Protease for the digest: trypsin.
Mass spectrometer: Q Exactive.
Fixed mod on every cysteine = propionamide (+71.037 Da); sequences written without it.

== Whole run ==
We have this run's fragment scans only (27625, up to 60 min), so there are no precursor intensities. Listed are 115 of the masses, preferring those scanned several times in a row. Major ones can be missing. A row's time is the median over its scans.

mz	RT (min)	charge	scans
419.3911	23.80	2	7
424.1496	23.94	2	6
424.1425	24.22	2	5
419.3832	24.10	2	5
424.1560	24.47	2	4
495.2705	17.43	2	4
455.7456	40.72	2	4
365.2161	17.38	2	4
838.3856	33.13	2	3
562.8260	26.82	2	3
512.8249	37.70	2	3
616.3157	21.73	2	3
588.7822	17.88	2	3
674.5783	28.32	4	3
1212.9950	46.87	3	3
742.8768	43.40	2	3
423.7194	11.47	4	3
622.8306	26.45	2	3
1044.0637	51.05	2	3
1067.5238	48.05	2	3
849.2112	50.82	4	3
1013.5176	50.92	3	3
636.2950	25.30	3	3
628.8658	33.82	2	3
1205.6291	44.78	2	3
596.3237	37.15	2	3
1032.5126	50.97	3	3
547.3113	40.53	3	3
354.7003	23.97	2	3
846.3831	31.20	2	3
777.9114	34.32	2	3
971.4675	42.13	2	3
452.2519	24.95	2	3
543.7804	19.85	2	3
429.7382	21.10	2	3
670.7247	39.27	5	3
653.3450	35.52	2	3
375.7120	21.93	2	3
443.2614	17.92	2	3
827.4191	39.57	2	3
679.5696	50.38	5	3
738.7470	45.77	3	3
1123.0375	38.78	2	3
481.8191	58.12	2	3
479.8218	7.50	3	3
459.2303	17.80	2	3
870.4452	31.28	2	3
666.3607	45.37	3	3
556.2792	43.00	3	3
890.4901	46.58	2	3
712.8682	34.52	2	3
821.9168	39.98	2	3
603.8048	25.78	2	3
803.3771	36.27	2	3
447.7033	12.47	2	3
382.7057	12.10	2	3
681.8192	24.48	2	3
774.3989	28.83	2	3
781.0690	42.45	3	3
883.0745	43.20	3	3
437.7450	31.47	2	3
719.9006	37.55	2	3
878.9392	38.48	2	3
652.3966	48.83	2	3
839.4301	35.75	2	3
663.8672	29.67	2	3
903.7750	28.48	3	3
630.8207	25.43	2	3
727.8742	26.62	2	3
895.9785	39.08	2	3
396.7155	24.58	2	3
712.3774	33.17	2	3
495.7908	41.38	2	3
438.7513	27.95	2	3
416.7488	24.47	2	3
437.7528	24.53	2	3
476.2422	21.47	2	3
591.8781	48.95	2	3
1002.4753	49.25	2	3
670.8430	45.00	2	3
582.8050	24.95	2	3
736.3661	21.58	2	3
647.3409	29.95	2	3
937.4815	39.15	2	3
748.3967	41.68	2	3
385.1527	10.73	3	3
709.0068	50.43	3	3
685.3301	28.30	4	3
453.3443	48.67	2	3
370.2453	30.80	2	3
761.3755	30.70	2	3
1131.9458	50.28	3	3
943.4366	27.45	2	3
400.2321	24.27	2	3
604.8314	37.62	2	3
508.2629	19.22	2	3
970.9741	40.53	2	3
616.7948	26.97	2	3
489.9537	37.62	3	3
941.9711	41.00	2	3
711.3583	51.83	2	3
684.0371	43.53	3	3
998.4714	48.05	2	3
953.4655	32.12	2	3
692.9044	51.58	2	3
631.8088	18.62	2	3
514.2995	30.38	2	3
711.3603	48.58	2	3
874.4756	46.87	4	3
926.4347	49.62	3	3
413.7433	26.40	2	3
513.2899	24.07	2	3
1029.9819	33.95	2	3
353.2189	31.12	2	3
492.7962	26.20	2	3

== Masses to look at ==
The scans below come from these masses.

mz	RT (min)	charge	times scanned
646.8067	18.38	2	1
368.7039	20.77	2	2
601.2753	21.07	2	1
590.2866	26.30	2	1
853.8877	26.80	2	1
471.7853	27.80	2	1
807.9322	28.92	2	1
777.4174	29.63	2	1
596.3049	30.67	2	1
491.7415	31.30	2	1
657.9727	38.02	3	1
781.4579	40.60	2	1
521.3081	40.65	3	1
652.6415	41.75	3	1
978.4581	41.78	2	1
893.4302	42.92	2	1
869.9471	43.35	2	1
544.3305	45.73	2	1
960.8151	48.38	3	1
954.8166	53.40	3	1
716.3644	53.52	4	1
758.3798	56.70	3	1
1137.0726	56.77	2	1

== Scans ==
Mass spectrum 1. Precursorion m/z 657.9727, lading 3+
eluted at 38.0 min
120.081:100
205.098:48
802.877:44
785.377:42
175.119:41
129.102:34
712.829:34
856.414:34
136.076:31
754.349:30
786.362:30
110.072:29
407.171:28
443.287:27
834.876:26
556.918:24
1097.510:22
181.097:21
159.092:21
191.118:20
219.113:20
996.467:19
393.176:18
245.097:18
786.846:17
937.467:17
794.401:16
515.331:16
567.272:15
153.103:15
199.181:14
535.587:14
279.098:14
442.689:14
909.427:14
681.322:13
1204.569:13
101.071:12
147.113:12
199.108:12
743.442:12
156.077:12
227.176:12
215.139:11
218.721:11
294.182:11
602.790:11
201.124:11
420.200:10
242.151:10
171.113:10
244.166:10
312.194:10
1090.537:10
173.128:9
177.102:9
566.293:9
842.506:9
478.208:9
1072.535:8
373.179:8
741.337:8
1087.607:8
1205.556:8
Matched peaks: 110.07 imm H | 120.08 imm F | 136.08 imm Y | 175.12 y1 | 177.10 a2 | 205.10 b2 | 420.20 y3 | 556.92 y15^3+ | 567.27 y4 | 602.79 y11^2+ | 712.83 y13^2+ | 785.38 y6 | 802.88 y15-CH4SO^2+ | 834.88 y15^2+ | 856.41 y7 | 1090.54 y9 | 1204.57 y11
ID: FGVPM[Oxidation]GYGGPHAAFFACR
Match confidence: almost certain, 99%

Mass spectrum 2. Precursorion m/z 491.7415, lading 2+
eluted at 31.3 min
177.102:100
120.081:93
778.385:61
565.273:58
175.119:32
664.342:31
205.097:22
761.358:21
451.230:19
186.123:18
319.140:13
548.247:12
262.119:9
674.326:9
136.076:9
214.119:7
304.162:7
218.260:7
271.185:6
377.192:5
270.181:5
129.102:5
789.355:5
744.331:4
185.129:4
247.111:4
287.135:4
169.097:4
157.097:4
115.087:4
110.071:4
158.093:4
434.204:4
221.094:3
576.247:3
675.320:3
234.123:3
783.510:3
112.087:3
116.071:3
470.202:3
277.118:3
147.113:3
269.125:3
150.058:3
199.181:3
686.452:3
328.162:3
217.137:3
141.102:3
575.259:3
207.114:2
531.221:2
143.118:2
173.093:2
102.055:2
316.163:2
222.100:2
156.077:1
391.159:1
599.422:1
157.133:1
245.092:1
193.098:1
Matched peaks: 102.06 imm E | 112.09 imm R-NH3 | 120.08 imm F | 158.09 y1-NH3 | 175.12 y1 | 177.10 a2 | 186.12 internal NV-CO | 205.10 b2 | 214.12 internal NV | 234.12 internal FN-CO | 262.12 internal FN | 277.12 internal FE | 287.14 y2-NH3 | 304.16 y2 | 319.14 b3 | 328.16 internal NVN | 391.16 internal NFE | 434.20 y3-NH3 | 451.23 y3 | 548.25 y4-NH3 | 565.27 y4 | 664.34 y5 | 761.36 y6-NH3 | 778.39 y6
ID: GFNVNFER
Match confidence: almost certain, 99%

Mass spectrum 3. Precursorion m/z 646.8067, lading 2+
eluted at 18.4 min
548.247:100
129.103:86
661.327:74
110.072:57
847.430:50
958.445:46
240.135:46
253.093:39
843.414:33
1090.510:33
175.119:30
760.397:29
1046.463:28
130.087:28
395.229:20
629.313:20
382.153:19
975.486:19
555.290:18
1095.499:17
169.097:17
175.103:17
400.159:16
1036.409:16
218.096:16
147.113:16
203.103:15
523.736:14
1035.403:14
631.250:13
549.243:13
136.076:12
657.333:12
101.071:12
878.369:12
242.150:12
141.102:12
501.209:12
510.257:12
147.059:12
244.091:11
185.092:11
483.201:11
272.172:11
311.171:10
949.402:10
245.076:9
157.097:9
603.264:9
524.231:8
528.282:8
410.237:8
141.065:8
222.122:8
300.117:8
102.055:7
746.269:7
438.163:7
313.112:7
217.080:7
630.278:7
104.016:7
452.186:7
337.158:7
Matched peaks: 101.07 imm Q | 175.12 y1 | 185.09 b2-H2O | 203.10 b2 | 300.12 b3-H2O | 548.25 y5 | 661.33 y6 | 760.40 y7 | 847.43 y8 | 975.49 y9 | 1090.51 y10
ID: TTDQSVIGNSDR
Match confidence: almost certain, 99%

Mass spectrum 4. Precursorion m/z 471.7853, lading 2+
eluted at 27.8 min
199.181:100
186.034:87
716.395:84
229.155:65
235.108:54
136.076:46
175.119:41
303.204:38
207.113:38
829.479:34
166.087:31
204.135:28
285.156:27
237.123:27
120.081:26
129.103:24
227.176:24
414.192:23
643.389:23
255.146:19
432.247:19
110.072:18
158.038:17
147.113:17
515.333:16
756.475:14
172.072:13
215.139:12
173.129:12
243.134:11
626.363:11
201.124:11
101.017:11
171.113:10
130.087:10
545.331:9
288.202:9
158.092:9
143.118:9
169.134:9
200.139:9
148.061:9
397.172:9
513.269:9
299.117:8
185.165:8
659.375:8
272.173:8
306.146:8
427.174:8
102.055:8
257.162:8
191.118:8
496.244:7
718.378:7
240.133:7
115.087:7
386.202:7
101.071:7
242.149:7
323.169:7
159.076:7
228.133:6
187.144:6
Matched peaks: 102.06 imm E | 129.10 y1-H2O | 130.09 y1-NH3 | 147.11 y1 | 199.18 a2 | 204.14 y2 | 227.18 b2 | 285.16 internal LGN | 303.20 y3 | 432.25 y4 | 545.33 y5 | 659.38 y6 | 716.40 y7 | 829.48 y8
ID: ILGNIEVGK
Match confidence: almost certain, 99%

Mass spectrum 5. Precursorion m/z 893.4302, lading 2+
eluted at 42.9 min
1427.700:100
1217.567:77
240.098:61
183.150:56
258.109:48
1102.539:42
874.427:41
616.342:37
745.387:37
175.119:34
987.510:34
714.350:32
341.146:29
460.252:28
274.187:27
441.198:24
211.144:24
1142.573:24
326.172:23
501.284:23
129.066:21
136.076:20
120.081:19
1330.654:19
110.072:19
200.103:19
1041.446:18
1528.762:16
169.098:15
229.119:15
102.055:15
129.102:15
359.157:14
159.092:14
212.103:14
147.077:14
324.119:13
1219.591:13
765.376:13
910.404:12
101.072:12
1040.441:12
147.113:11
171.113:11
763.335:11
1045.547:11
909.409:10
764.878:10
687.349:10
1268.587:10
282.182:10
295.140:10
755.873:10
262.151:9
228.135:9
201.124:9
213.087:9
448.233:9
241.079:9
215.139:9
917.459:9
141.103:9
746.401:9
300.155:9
Matched peaks: 101.07 imm Q | 102.06 a1 | 175.12 y1 | 183.15 internal PI-CO | 201.12 internal ID-CO | 211.14 internal PI | 229.12 internal ID | 240.10 b2-H2O | 241.08 b2-NH3 | 258.11 b2 | 274.19 y2 | 326.17 internal PID | 341.15 b3-H2O | 359.16 b3 | 441.20 internal PIDD | 460.25 y4 | 616.34 y6 | 714.35 y13^2+ | 745.39 y7 | 755.87 y14-H2O^2+ | 764.88 y14^2+ | 765.38 y14^2+ iso1 | 874.43 y8 | 987.51 y9 | 1102.54 y10 | 1217.57 y11 | 1330.65 y12 | 1427.70 y13 | 1528.76 y14
ID: EQTPIDDLEEGVGEVR
Match confidence: almost certain, 99%

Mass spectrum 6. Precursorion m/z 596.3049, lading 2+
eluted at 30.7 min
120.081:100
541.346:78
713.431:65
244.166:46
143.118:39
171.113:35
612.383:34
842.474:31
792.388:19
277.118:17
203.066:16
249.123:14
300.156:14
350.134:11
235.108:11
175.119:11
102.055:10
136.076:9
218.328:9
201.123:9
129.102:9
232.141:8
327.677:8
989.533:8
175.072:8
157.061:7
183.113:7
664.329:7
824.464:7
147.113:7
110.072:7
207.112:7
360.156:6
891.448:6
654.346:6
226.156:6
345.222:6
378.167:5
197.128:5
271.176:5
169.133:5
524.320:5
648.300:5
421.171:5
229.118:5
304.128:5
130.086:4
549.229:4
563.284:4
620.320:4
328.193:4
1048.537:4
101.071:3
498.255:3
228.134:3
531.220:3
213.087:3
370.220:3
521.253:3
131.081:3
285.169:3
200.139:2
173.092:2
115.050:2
Matched peaks: 102.06 imm E | 120.08 imm F | 143.12 internal LG-CO | 169.13 internal PV-CO | 171.11 internal LG | 173.09 internal TA | 175.07 a2 | 175.12 y1 | 197.13 internal PV | 203.07 b2 | 232.14 y2 | 249.12 internal FE-CO | 271.18 y5^2+ | 277.12 internal FE | 345.22 y3 | 350.13 b3 | 360.16 internal FET-H2O | 378.17 internal FET | 524.32 y5-NH3 | 541.35 y5 | 612.38 y6 | 713.43 y7 | 824.46 y8-H2O | 842.47 y8 | 989.53 y9
ID: SDFETAPVLGR
Match confidence: almost certain, 99%

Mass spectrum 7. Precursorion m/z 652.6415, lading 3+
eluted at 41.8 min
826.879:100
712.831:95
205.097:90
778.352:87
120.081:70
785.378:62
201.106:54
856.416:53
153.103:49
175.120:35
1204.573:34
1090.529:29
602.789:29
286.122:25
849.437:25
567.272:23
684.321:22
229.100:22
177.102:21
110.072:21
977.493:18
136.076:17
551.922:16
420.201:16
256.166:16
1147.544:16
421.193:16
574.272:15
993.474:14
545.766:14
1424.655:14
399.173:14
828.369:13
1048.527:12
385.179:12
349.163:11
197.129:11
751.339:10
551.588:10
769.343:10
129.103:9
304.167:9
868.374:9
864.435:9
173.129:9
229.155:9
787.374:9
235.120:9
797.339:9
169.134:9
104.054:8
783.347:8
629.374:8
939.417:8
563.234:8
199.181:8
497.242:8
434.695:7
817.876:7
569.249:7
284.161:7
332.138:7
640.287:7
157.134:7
Compared with scan 1, this peptide measures about 15.99 Da lighter. The peaks in common include scan 1's y3, y4, y6, y7, y9, y11, y11^2+ and y13^2+. Shifted by that mass, divided by the ion's charge: that scan's y15^2+ to 826.88, y15^3+ to 551.59.
Matched peaks: 104.05 imm M | 110.07 imm H | 120.08 imm F | 136.08 imm Y | 169.13 internal VP-CO | 175.12 y1 | 177.10 a2 | 197.13 internal VP | 201.11 internal PM-CO | 205.10 b2 | 229.10 internal PM | 235.12 internal PH | 286.12 internal PMG | 304.17 b3 | 332.14 y2-NH3 | 349.16 y2 | 420.20 y3 | 497.24 y8^2+ | 545.77 y9^2+ | 551.59 y15^3+ | 551.92 y15^3+ iso1 | 567.27 y4 | 574.27 y10^2+ | 602.79 y11^2+ | 684.32 y12^2+ | 712.83 y13^2+ | 778.35 y14^2+ | 785.38 y6 | 826.88 y15^2+ | 856.42 y7 | 993.47 y8 | 1090.53 y9 | 1147.54 y10 | 1204.57 y11 | 1424.66 y13
ID: FGVPMGYGGPHAAFFACR
Match confidence: almost certain, 99%

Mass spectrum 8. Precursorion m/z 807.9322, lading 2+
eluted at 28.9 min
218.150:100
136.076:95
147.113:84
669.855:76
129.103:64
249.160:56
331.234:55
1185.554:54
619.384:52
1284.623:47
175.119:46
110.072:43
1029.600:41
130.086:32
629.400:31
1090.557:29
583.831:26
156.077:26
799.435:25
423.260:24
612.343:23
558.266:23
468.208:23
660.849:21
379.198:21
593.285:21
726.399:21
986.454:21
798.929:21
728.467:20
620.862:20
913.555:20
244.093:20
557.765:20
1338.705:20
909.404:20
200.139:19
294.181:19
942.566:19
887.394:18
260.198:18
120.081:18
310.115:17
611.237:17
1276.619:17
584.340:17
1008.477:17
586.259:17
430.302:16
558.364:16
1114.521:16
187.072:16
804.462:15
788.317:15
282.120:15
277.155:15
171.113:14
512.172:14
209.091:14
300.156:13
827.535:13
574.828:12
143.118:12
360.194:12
Matched peaks: 110.07 imm H | 129.10 y1-H2O | 130.09 y1-NH3 | 136.08 imm Y | 143.12 internal VA-CO | 147.11 y1 | 171.11 internal VA | 200.14 y2-H2O | 218.15 y2 | 249.16 a2 | 277.16 b2 | 282.12 internal GHS | 310.12 internal N[Deamidated]GH | 331.23 y3 | 430.30 y4 | 557.77 b11^2+ | 558.27 a5 | 558.36 y6 | 574.83 y12-H2O^2+ | 583.83 y12^2+ | 586.26 b5 | 593.29 b12^2+ | 612.34 y13^2+ | 629.40 y7 | 660.85 y14-H2O^2+ | 669.86 y14^2+ | 726.40 y15^2+ | 728.47 y8 | 788.32 b7 | 798.93 p-H2O^2+ | 799.44 p-H2O^2+ iso1 | 827.54 y9 | 887.39 b8 | 942.57 y10 | 986.45 b9 | 1029.60 y11 | 1114.52 b11 | 1185.55 b12 | 1284.62 b13 | 1338.71 y14
ID: YLN[Deamidated]GHSDVVAGAVIAK
Match confidence: almost certain, 99%

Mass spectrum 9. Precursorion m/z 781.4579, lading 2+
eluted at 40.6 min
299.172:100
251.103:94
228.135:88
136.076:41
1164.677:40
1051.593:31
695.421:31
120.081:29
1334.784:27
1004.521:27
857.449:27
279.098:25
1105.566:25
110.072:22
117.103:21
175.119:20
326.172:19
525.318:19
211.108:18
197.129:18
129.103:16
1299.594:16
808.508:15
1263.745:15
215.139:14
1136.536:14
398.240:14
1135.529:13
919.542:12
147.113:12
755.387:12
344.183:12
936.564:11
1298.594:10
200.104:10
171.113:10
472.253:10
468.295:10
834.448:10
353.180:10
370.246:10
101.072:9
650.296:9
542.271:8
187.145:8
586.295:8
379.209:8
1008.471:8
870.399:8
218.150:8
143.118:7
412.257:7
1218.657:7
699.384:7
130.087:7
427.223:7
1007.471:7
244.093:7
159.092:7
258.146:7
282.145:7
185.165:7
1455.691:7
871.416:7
Matched peaks: 101.07 imm Q | 110.07 imm H | 129.10 y1-H2O | 130.09 y1-NH3 | 143.12 internal AV-CO | 147.11 y1 | 171.11 internal AV | 200.10 internal QA | 211.11 b2-NH3 | 218.15 y2 | 228.14 b2 | 244.09 internal DQ | 282.15 b3-NH3 | 299.17 b3 | 370.25 a4 | 398.24 b4 | 412.26 internal QAVL | 468.30 y4 | 525.32 y5 | 695.42 y7 | 808.51 y8 | 919.54 y9-NH3 | 936.56 y9 | 1051.59 y10 | 1164.68 y11 | 1263.75 y12 | 1334.78 y13
ID: VQAVLDQLGLGHLAK
Match confidence: almost certain, 99%
Likely also present: DYADGTDFGVYGAHDNVYFGR/3 at m/z 780.34, with 175.12 y1 | 279.10 b2 | 379.21 y3 | 542.27 y4 | 755.39 y6 | 1007.47 y8 | 1135.53 y10 | 1298.59 y11

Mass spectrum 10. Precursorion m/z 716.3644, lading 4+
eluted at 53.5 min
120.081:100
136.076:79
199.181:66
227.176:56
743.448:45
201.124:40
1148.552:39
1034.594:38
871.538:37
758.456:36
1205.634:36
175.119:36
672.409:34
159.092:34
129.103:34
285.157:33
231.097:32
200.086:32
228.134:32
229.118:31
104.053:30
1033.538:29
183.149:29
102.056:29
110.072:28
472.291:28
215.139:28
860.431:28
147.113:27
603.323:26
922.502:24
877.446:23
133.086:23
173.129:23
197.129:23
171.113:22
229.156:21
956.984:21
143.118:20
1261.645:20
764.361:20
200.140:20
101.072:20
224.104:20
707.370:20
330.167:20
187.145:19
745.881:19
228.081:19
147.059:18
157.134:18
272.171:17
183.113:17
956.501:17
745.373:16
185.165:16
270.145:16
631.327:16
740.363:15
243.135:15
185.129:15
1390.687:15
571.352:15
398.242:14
Matched peaks: 102.06 imm E | 104.05 imm M | 110.07 imm H | 129.10 y1-H2O | 136.08 imm Y | 147.11 y1 | 159.09 y3-H2O^2+ | 199.18 a2 | 227.18 b2 | 330.17 internal VTE | 631.33 y11^2+ | 745.37 y13^2+ | 745.88 y13^2+ iso1 | 764.36 y6 | 860.43 y15^2+ | 877.45 y7 | 1033.54 y9 | 1148.55 y10 | 1261.65 y11 | 1390.69 y12
ID: ILLSSMPGCAVTEVEIDGVLHEYSTK
Match confidence: highly likely, 90%

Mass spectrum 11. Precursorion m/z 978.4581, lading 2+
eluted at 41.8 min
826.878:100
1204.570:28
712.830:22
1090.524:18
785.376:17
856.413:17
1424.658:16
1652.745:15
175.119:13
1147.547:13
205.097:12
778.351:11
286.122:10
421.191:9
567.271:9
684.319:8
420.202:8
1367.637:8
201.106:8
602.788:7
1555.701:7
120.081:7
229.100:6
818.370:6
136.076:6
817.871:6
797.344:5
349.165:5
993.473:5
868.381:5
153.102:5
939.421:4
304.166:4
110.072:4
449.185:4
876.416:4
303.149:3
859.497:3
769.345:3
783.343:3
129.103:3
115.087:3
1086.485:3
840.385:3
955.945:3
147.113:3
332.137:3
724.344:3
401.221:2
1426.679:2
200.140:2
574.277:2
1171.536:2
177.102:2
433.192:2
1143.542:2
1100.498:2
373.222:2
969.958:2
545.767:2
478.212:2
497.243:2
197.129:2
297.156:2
The same neutral mass as scan 7, in a different charge state and at about the same time. The peaks in common include scan 7's y10^2+, y11, y11^2+, y12^2+, y13, y13^2+, y14^2+ and y15^2+.
Matched peaks: 110.07 imm H | 120.08 imm F | 136.08 imm Y | 175.12 y1 | 177.10 a2 | 197.13 internal VP | 201.11 internal PM-CO | 205.10 b2 | 229.10 internal PM | 286.12 internal PMG | 304.17 b3 | 332.14 y2-NH3 | 349.17 y2 | 373.22 a4 | 401.22 b4 | 420.20 y3 | 449.19 internal PMGY | 545.77 y9^2+ | 567.27 y4 | 574.28 y10^2+ | 602.79 y11^2+ | 684.32 y12^2+ | 712.83 y13^2+ | 778.35 y14^2+ | 785.38 y6 | 818.37 y15-NH3^2+ | 826.88 y15^2+ | 856.41 y7 | 876.42 y16^2+ | 993.47 y8 | 1090.52 y9 | 1100.50 b11 | 1143.54 a12 | 1147.55 y10 | 1171.54 b12 | 1204.57 y11 | 1367.64 y12 | 1424.66 y13 | 1555.70 y14 | 1652.75 y15
ID: FGVPMGYGGPHAAFFACR
Match confidence: almost certain, 99%

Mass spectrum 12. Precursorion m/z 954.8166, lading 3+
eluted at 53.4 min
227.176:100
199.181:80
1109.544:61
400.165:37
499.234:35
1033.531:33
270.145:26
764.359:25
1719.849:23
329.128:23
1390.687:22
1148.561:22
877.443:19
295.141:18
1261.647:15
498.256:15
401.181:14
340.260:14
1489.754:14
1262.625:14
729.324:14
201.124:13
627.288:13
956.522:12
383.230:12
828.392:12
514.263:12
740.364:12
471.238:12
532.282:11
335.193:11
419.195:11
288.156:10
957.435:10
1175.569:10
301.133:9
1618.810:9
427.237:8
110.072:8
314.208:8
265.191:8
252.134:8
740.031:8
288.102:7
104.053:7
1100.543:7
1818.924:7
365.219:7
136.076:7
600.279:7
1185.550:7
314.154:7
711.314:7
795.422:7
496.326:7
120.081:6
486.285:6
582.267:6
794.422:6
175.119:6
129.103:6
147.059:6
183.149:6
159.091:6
Same neutral mass as scan 10, at another charge and at about the same time. Recurring here: that scan's b2, y6, y7, y9, y10, y11 and y12.
Matched peaks: 104.05 imm M | 110.07 imm H | 129.10 y1-H2O | 136.08 imm Y | 199.18 a2 | 201.12 internal LS | 227.18 b2 | 270.15 internal LSS-H2O | 288.16 internal LSS | 314.15 y5^2+ | 314.21 internal LLS | 329.13 internal PGC | 335.19 y3 | 340.26 b3 | 400.17 internal PGCA | 419.20 internal LSSM | 498.26 y4 | 499.23 internal PGCAV | 600.28 internal PGCAVT | 764.36 y6 | 877.44 y7 | 1033.53 y9 | 1100.54 y20-H2O^2+ | 1109.54 y20^2+ | 1148.56 y10 | 1261.65 y11 | 1390.69 y12 | 1489.75 y13 | 1618.81 y14 | 1719.85 y15 | 1818.92 y16
ID: ILLSSMPGCAVTEVEIDGVLHEYSTK
Match confidence: almost certain, 99%

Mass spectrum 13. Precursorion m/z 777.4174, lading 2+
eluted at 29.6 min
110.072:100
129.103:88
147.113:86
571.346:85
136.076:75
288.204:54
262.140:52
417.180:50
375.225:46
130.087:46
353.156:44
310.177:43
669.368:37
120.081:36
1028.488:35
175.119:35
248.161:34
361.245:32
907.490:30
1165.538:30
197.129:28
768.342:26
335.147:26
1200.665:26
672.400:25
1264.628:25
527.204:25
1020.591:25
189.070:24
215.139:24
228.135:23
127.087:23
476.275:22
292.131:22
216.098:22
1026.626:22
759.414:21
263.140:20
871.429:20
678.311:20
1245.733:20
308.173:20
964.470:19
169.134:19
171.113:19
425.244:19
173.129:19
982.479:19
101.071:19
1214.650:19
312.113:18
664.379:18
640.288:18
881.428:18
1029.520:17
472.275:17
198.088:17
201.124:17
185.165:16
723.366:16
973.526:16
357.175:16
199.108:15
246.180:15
Matched peaks: 101.07 imm Q | 110.07 imm H | 129.10 y1-H2O | 130.09 y1-NH3 | 147.11 y1 | 198.09 b2-H2O | 216.10 b2 | 262.14 y2 | 335.15 b3-H2O | 353.16 b3 | 375.23 y3 | 527.20 b4 | 571.35 y5 | 640.29 b5 | 669.37 y11^2+ | 672.40 y6 | 768.34 b6 | 881.43 b7 | 964.47 b8-H2O | 982.48 b8 | 1026.63 y9 | 1200.67 y10
ID: SQHCLQLTPVLDK selected as M+1
Match confidence: almost certain, 99%

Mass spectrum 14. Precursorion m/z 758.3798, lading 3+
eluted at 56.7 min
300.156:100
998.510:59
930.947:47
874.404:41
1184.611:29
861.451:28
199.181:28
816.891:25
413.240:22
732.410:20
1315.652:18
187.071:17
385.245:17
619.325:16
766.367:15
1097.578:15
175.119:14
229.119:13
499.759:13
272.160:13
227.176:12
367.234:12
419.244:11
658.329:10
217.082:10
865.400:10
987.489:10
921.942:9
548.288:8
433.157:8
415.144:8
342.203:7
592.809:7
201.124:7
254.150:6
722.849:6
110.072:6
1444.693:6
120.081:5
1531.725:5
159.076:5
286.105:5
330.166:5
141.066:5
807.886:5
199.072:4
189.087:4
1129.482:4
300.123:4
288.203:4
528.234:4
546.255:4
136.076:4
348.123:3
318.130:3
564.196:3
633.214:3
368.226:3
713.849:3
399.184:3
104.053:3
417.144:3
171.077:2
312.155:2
Matched peaks: 104.05 imm M | 110.07 imm H | 159.08 a2 | 171.08 internal TS-H2O | 175.12 y1 | 187.07 b2 | 189.09 internal TS | 199.07 internal DT-H2O | 199.18 internal LI-CO | 201.12 internal DL-CO | 217.08 internal DT | 227.18 internal LI | 229.12 internal DL | 272.16 a3 | 288.20 y2 | 300.16 b3 | 312.16 internal IDT-H2O | 318.13 internal TSE | 330.17 internal IDT | 342.20 internal DLI | 348.12 internal SEM | 385.25 a4 | 413.24 b4 | 419.24 y3 | 433.16 internal DTSE | 499.76 y8^2+ | 548.29 y4 | 592.81 y10^2+ | 619.33 y5 | 658.33 y11^2+ | 713.85 y12-H2O^2+ | 722.85 y12^2+ | 732.41 y6 | 766.37 y13^2+ | 807.89 y14-H2O^2+ | 816.89 y14^2+ | 861.45 y7 | 865.40 y15-H2O^2+ | 874.40 y15^2+ | 921.94 y16-H2O^2+ | 930.95 y16^2+ | 987.49 y17^2+ | 998.51 y8 | 1097.58 y9 | 1184.61 y10 | 1315.65 y11 | 1444.69 y12 | 1531.73 y13
ID: ADLIIDTSEMSVHELAEMLR
Match confidence: almost certain, 99%

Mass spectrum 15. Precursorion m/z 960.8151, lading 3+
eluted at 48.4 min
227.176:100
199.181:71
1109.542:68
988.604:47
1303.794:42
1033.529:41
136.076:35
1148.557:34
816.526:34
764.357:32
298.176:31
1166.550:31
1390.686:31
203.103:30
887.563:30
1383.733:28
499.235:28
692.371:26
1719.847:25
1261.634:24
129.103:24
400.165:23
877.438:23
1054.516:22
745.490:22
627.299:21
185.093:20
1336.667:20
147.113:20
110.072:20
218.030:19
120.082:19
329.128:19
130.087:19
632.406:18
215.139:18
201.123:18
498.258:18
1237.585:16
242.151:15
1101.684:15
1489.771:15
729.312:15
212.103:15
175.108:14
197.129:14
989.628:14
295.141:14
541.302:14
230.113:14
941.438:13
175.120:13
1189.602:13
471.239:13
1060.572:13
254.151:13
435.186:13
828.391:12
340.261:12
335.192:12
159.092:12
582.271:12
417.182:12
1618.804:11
Matched peaks: 110.07 imm H | 129.10 y1-H2O | 130.09 y1-NH3 | 136.08 imm Y | 147.11 y1 | 159.09 y3-H2O^2+ | 199.18 a2 | 201.12 internal LS | 227.18 b2 | 329.13 internal PGC | 335.19 y3 | 340.26 b3 | 400.17 internal PGCA | 498.26 y4 | 499.24 internal PGCAV | 627.30 y5 | 764.36 y6 | 877.44 y7 | 1033.53 y9 | 1109.54 y20^2+ | 1148.56 y10 | 1261.63 y11 | 1390.69 y12 | 1489.77 y13 | 1618.80 y14 | 1719.85 y15
ID: ILLSSM[Oxidation]PGCAVTEVEIDGVLHEYSTK selected as M+2
Match confidence: almost certain, 99%

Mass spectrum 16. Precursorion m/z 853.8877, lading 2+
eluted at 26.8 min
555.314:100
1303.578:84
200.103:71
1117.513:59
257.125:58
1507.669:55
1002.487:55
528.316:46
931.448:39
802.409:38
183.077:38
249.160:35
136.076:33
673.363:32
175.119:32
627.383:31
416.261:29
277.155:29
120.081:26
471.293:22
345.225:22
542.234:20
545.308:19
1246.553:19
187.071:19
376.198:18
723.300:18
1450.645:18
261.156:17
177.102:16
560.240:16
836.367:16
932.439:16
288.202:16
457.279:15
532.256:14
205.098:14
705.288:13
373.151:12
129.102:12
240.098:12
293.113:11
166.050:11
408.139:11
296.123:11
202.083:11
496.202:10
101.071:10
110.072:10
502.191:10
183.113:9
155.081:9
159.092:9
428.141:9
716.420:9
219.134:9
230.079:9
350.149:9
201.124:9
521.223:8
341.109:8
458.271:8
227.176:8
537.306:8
Matched peaks: 101.07 imm Q | 120.08 imm F | 175.12 y1 | 177.10 internal GF-CO | 183.08 b2-NH3 | 187.07 internal GE | 200.10 b2 | 205.10 internal GF | 240.10 b3-NH3 | 257.13 b3 | 288.20 y2 | 345.23 y3 | 416.26 y4 | 545.31 y5 | 673.36 y6 | 705.29 b7 | 802.41 y7 | 931.45 y8 | 1002.49 y9 | 1117.51 y10 | 1246.55 y11 | 1303.58 y12 | 1450.65 y13 | 1507.67 y14
ID: AQGFGEDAEEQEAGIR
Match confidence: almost certain, 99%

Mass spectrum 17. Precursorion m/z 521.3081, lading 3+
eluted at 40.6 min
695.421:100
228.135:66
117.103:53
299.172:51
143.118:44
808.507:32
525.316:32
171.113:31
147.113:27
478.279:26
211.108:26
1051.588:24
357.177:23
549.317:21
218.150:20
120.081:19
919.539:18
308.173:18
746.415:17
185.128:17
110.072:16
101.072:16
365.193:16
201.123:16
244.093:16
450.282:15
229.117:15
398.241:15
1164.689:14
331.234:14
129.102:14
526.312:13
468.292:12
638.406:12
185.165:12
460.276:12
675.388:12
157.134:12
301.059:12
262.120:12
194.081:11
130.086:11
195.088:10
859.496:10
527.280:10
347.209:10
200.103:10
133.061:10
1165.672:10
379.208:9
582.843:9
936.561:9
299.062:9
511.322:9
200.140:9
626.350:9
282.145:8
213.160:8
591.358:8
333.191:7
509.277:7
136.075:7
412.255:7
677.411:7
Same neutral mass as scan 9, in a different charge state and at about the same time. The peaks in common include that scan's y2, y4, y5, y7, y8, y9, y10 and y11.
Matched peaks: 101.07 imm Q | 110.07 imm H | 129.10 y1-H2O | 130.09 y1-NH3 | 143.12 internal AV-CO | 147.11 y1 | 157.13 internal LA-CO | 171.11 internal AV | 185.13 internal LA | 185.17 internal VL-CO | 195.09 internal GH | 200.10 internal QA | 200.14 a2 | 201.12 y2-NH3 | 211.11 b2-NH3 | 213.16 internal VL | 218.15 y2 | 228.14 b2 | 229.12 internal LD | 244.09 internal DQ | 282.15 b3-NH3 | 299.17 b3 | 308.17 internal LGH | 331.23 y3 | 357.18 internal LDQ | 365.19 internal GLGH | 379.21 internal GHLA | 398.24 b4 | 412.26 internal QAVL | 450.28 y4-H2O | 460.28 y9-NH3^2+ | 468.29 y4 | 511.32 b5 | 525.32 y5 | 582.84 y11^2+ | 626.35 b6 | 638.41 y6 | 695.42 y7 | 808.51 y8 | 919.54 y9-NH3 | 936.56 y9 | 1051.59 y10 | 1164.69 y11
ID: VQAVLDQLGLGHLAK
Match confidence: almost certain, 99%

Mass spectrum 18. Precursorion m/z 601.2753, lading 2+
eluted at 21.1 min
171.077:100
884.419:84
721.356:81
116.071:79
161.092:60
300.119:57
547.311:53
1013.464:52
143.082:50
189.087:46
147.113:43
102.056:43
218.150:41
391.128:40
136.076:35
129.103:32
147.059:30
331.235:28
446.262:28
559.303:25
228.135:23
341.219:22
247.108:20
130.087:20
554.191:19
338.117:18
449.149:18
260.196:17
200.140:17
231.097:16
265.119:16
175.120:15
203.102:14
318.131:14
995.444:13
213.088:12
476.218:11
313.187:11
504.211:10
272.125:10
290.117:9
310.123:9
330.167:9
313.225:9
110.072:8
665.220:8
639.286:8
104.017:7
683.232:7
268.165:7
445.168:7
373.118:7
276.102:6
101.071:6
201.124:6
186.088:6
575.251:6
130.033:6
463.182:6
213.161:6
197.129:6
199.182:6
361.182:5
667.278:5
Matched peaks: 102.06 imm E | 129.10 y1-H2O | 130.09 y1-NH3 | 136.08 imm Y | 147.11 y1 | 161.09 a2 | 171.08 b2-H2O | 189.09 b2 | 200.14 y2-H2O | 201.12 y2-NH3 | 203.10 internal TE-CO | 213.09 internal TE-H2O | 218.15 y2 | 231.10 internal TE | 276.10 internal CT | 300.12 b3-H2O | 310.12 internal YC-CO | 313.23 y3-H2O | 318.13 b3 | 330.17 internal TDI | 331.24 y3 | 338.12 internal YC | 361.18 y6^2+ | 373.12 internal CTD-H2O | 391.13 internal CTD | 446.26 y4 | 463.18 b4-H2O | 504.21 internal CTDI | 547.31 y5 | 554.19 internal YCTD | 721.36 y6 | 884.42 y7 | 995.44 y8-H2O | 1013.46 y8
ID: STEYCTDIAK
Match confidence: almost certain, 99%

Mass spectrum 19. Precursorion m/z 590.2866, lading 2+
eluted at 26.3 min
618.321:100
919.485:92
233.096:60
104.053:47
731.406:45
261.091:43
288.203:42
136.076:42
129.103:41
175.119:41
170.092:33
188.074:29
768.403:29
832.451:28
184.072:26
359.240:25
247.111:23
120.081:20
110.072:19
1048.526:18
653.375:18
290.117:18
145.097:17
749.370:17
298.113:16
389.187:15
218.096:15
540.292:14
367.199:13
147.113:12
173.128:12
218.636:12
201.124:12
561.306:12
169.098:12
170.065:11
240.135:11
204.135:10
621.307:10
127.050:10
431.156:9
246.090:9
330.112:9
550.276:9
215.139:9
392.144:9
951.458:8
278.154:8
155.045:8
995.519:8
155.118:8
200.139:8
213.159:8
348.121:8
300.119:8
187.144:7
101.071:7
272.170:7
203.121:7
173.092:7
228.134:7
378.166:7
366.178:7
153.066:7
Matched peaks: 104.05 imm M | 175.12 y1 | 187.14 internal TL-CO | 215.14 internal TL | 233.10 a2 | 261.09 b2 | 330.11 b3-H2O | 348.12 b3 | 359.24 y3 | 431.16 b4-H2O | 618.32 y6 | 731.41 y7 | 832.45 y8 | 919.49 y9 | 1048.53 y10
ID: MESTLGSDLAR
Match confidence: almost certain, 99%

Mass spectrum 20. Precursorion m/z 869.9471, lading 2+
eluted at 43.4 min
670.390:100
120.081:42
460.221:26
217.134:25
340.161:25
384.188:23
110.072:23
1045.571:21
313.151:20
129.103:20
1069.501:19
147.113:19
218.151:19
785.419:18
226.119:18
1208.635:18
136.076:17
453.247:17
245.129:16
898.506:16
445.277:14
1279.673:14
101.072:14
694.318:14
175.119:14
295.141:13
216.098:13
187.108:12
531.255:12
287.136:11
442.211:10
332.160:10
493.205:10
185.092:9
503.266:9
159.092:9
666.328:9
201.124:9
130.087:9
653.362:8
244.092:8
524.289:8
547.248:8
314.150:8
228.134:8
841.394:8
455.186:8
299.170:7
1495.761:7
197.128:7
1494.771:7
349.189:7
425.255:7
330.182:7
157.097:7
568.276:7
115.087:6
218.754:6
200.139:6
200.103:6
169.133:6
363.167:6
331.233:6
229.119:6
Matched peaks: 101.07 imm Q | 120.08 imm F | 129.10 y1-H2O | 130.09 y1-NH3 | 136.08 imm Y | 147.11 y1 | 157.10 internal PS-CO | 185.09 internal PS | 200.10 internal QA | 200.14 y2-H2O | 201.12 y2-NH3 | 216.10 internal SQ | 217.13 a2 | 218.15 y2 | 226.12 internal PQ | 228.13 internal NI | 229.12 internal ID | 245.13 b2 | 287.14 internal SQA | 295.14 internal PSQ-H2O | 299.17 internal NIA | 313.15 internal PSQ | 314.15 b3-H2O | 331.23 y3 | 332.16 b3 | 340.16 internal PQN | 363.17 internal QAY | 384.19 internal PSQA | 442.21 b4-H2O | 445.28 y4 | 453.25 internal PQNI | 460.22 b4 | 503.27 a5 | 531.26 b5 | 653.36 y6-NH3 | 666.33 a6 | 670.39 y6 | 694.32 b6 | 785.42 y7 | 841.39 b7 | 898.51 y8 | 1045.57 y9 | 1069.50 b9 | 1208.64 y10 | 1279.67 y11 | 1494.77 y13
ID: FPSQAYFIDPQNIAK
Match confidence: almost certain, 98%

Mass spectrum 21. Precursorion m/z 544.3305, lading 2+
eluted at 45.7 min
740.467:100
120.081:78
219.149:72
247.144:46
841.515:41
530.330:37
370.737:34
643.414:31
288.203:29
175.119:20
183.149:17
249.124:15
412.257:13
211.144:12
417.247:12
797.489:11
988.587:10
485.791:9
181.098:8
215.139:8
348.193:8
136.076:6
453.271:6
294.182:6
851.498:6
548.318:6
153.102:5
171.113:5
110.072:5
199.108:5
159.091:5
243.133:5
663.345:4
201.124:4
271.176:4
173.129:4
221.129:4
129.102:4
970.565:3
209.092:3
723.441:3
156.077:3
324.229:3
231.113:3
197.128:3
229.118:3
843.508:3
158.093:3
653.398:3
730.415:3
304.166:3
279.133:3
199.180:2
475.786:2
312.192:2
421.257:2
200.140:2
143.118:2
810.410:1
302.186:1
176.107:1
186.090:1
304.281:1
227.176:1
Matched peaks: 120.08 imm F | 158.09 y1-NH3 | 171.11 internal TP-CO | 175.12 y1 | 181.10 internal TP-H2O | 183.15 internal PL-CO | 199.11 internal TP | 199.18 internal LL-CO | 211.14 internal PL | 215.14 internal LE-CO | 219.15 a2 | 221.13 internal FT-CO | 227.18 internal LL | 231.11 internal FT-H2O | 243.13 internal LE | 247.14 b2 | 249.12 internal FT | 271.18 y2-NH3 | 288.20 y2 | 294.18 internal TPL-H2O | 312.19 internal TPL | 324.23 internal PLL | 348.19 b3 | 370.74 y6^2+ | 412.26 y7-H2O^2+ | 417.25 y3 | 421.26 y7^2+ | 453.27 internal PLLE | 485.79 y8-H2O^2+ | 530.33 y4 | 643.41 y5 | 653.40 b6-H2O | 723.44 y6-NH3 | 740.47 y6 | 841.52 y7 | 970.57 y8-H2O | 988.59 y8
ID: VFTPLLEIR
Match confidence: almost certain, 99%

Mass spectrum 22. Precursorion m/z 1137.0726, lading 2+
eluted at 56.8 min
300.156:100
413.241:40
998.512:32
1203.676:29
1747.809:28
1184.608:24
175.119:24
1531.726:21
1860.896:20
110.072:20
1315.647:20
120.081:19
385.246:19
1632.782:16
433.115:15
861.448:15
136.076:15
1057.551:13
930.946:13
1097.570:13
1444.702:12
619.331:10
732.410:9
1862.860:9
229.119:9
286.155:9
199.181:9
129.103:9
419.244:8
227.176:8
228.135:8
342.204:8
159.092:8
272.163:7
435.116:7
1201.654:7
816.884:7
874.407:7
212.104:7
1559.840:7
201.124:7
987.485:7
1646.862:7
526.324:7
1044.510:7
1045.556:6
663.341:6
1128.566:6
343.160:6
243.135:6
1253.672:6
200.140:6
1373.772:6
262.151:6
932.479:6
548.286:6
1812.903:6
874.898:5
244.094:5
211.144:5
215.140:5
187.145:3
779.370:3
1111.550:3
Same neutral mass as scan 14, at another charge and at about the same time. Recurring here: that scan's y10, y11, y12, y13, y14^2+, y15^2+, y16^2+ and y17^2+.
Matched peaks: 110.07 imm H | 175.12 y1 | 199.18 internal LI-CO | 201.12 internal DL-CO | 215.14 internal EL-CO | 227.18 internal LI | 229.12 internal DL | 243.14 internal EL | 272.16 a3 | 300.16 b3 | 342.20 internal DLI | 385.25 a4 | 413.24 b4 | 419.24 y3 | 526.32 b5 | 548.29 y4 | 619.33 y5 | 732.41 y6 | 816.88 y14^2+ | 861.45 y7 | 874.41 y15^2+ | 930.95 y16^2+ | 987.49 y17^2+ | 998.51 y8 | 1097.57 y9 | 1128.57 p-NH3^2+ | 1184.61 y10 | 1315.65 y11 | 1444.70 y12 | 1531.73 y13 | 1632.78 y14 | 1747.81 y15 | 1860.90 y16
ID: ADLIIDTSEMSVHELAEMLR
Match confidence: highly likely, 90%

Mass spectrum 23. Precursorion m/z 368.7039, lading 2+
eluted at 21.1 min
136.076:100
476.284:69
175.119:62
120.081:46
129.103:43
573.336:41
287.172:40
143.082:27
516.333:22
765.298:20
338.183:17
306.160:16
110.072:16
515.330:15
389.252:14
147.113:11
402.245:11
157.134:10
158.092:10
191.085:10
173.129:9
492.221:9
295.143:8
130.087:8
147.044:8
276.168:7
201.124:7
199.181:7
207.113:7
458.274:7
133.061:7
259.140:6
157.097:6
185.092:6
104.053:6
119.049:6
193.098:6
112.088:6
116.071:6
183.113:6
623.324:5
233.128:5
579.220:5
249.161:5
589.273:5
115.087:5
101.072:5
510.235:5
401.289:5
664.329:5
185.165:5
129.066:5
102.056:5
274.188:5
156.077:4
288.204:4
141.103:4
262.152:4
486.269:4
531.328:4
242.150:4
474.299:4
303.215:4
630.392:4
Matched peaks: nothing assigned
ID: no peptide assigned

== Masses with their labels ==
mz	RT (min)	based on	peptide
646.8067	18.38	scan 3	TTDQSVIGNSDR
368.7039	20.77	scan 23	unknown
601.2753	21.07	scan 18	STEYCTDIAK
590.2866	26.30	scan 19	MESTLGSDLAR
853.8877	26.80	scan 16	AQGFGEDAEEQEAGIR
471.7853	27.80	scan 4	ILGNIEVGK
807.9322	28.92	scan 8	YLN[Deamidated]GHSDVVAGAVIAK
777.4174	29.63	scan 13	SQHCLQLTPVLDK selected as M+1
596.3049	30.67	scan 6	SDFETAPVLGR
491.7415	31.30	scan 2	GFNVNFER
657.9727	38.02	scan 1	FGVPM[Oxidation]GYGGPHAAFFACR
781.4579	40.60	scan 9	VQAVLDQLGLGHLAK
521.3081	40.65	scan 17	VQAVLDQLGLGHLAK
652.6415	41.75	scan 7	FGVPMGYGGPHAAFFACR
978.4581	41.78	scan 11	FGVPMGYGGPHAAFFACR
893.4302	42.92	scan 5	EQTPIDDLEEGVGEVR
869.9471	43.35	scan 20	FPSQAYFIDPQNIAK
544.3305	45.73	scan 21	VFTPLLEIR
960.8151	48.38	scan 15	ILLSSM[Oxidation]PGCAVTEVEIDGVLHEYSTK selected as M+2
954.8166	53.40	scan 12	ILLSSMPGCAVTEVEIDGVLHEYSTK
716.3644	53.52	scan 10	ILLSSMPGCAVTEVEIDGVLHEYSTK
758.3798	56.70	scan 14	ADLIIDTSEMSVHELAEMLR
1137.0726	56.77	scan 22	ADLIIDTSEMSVHELAEMLR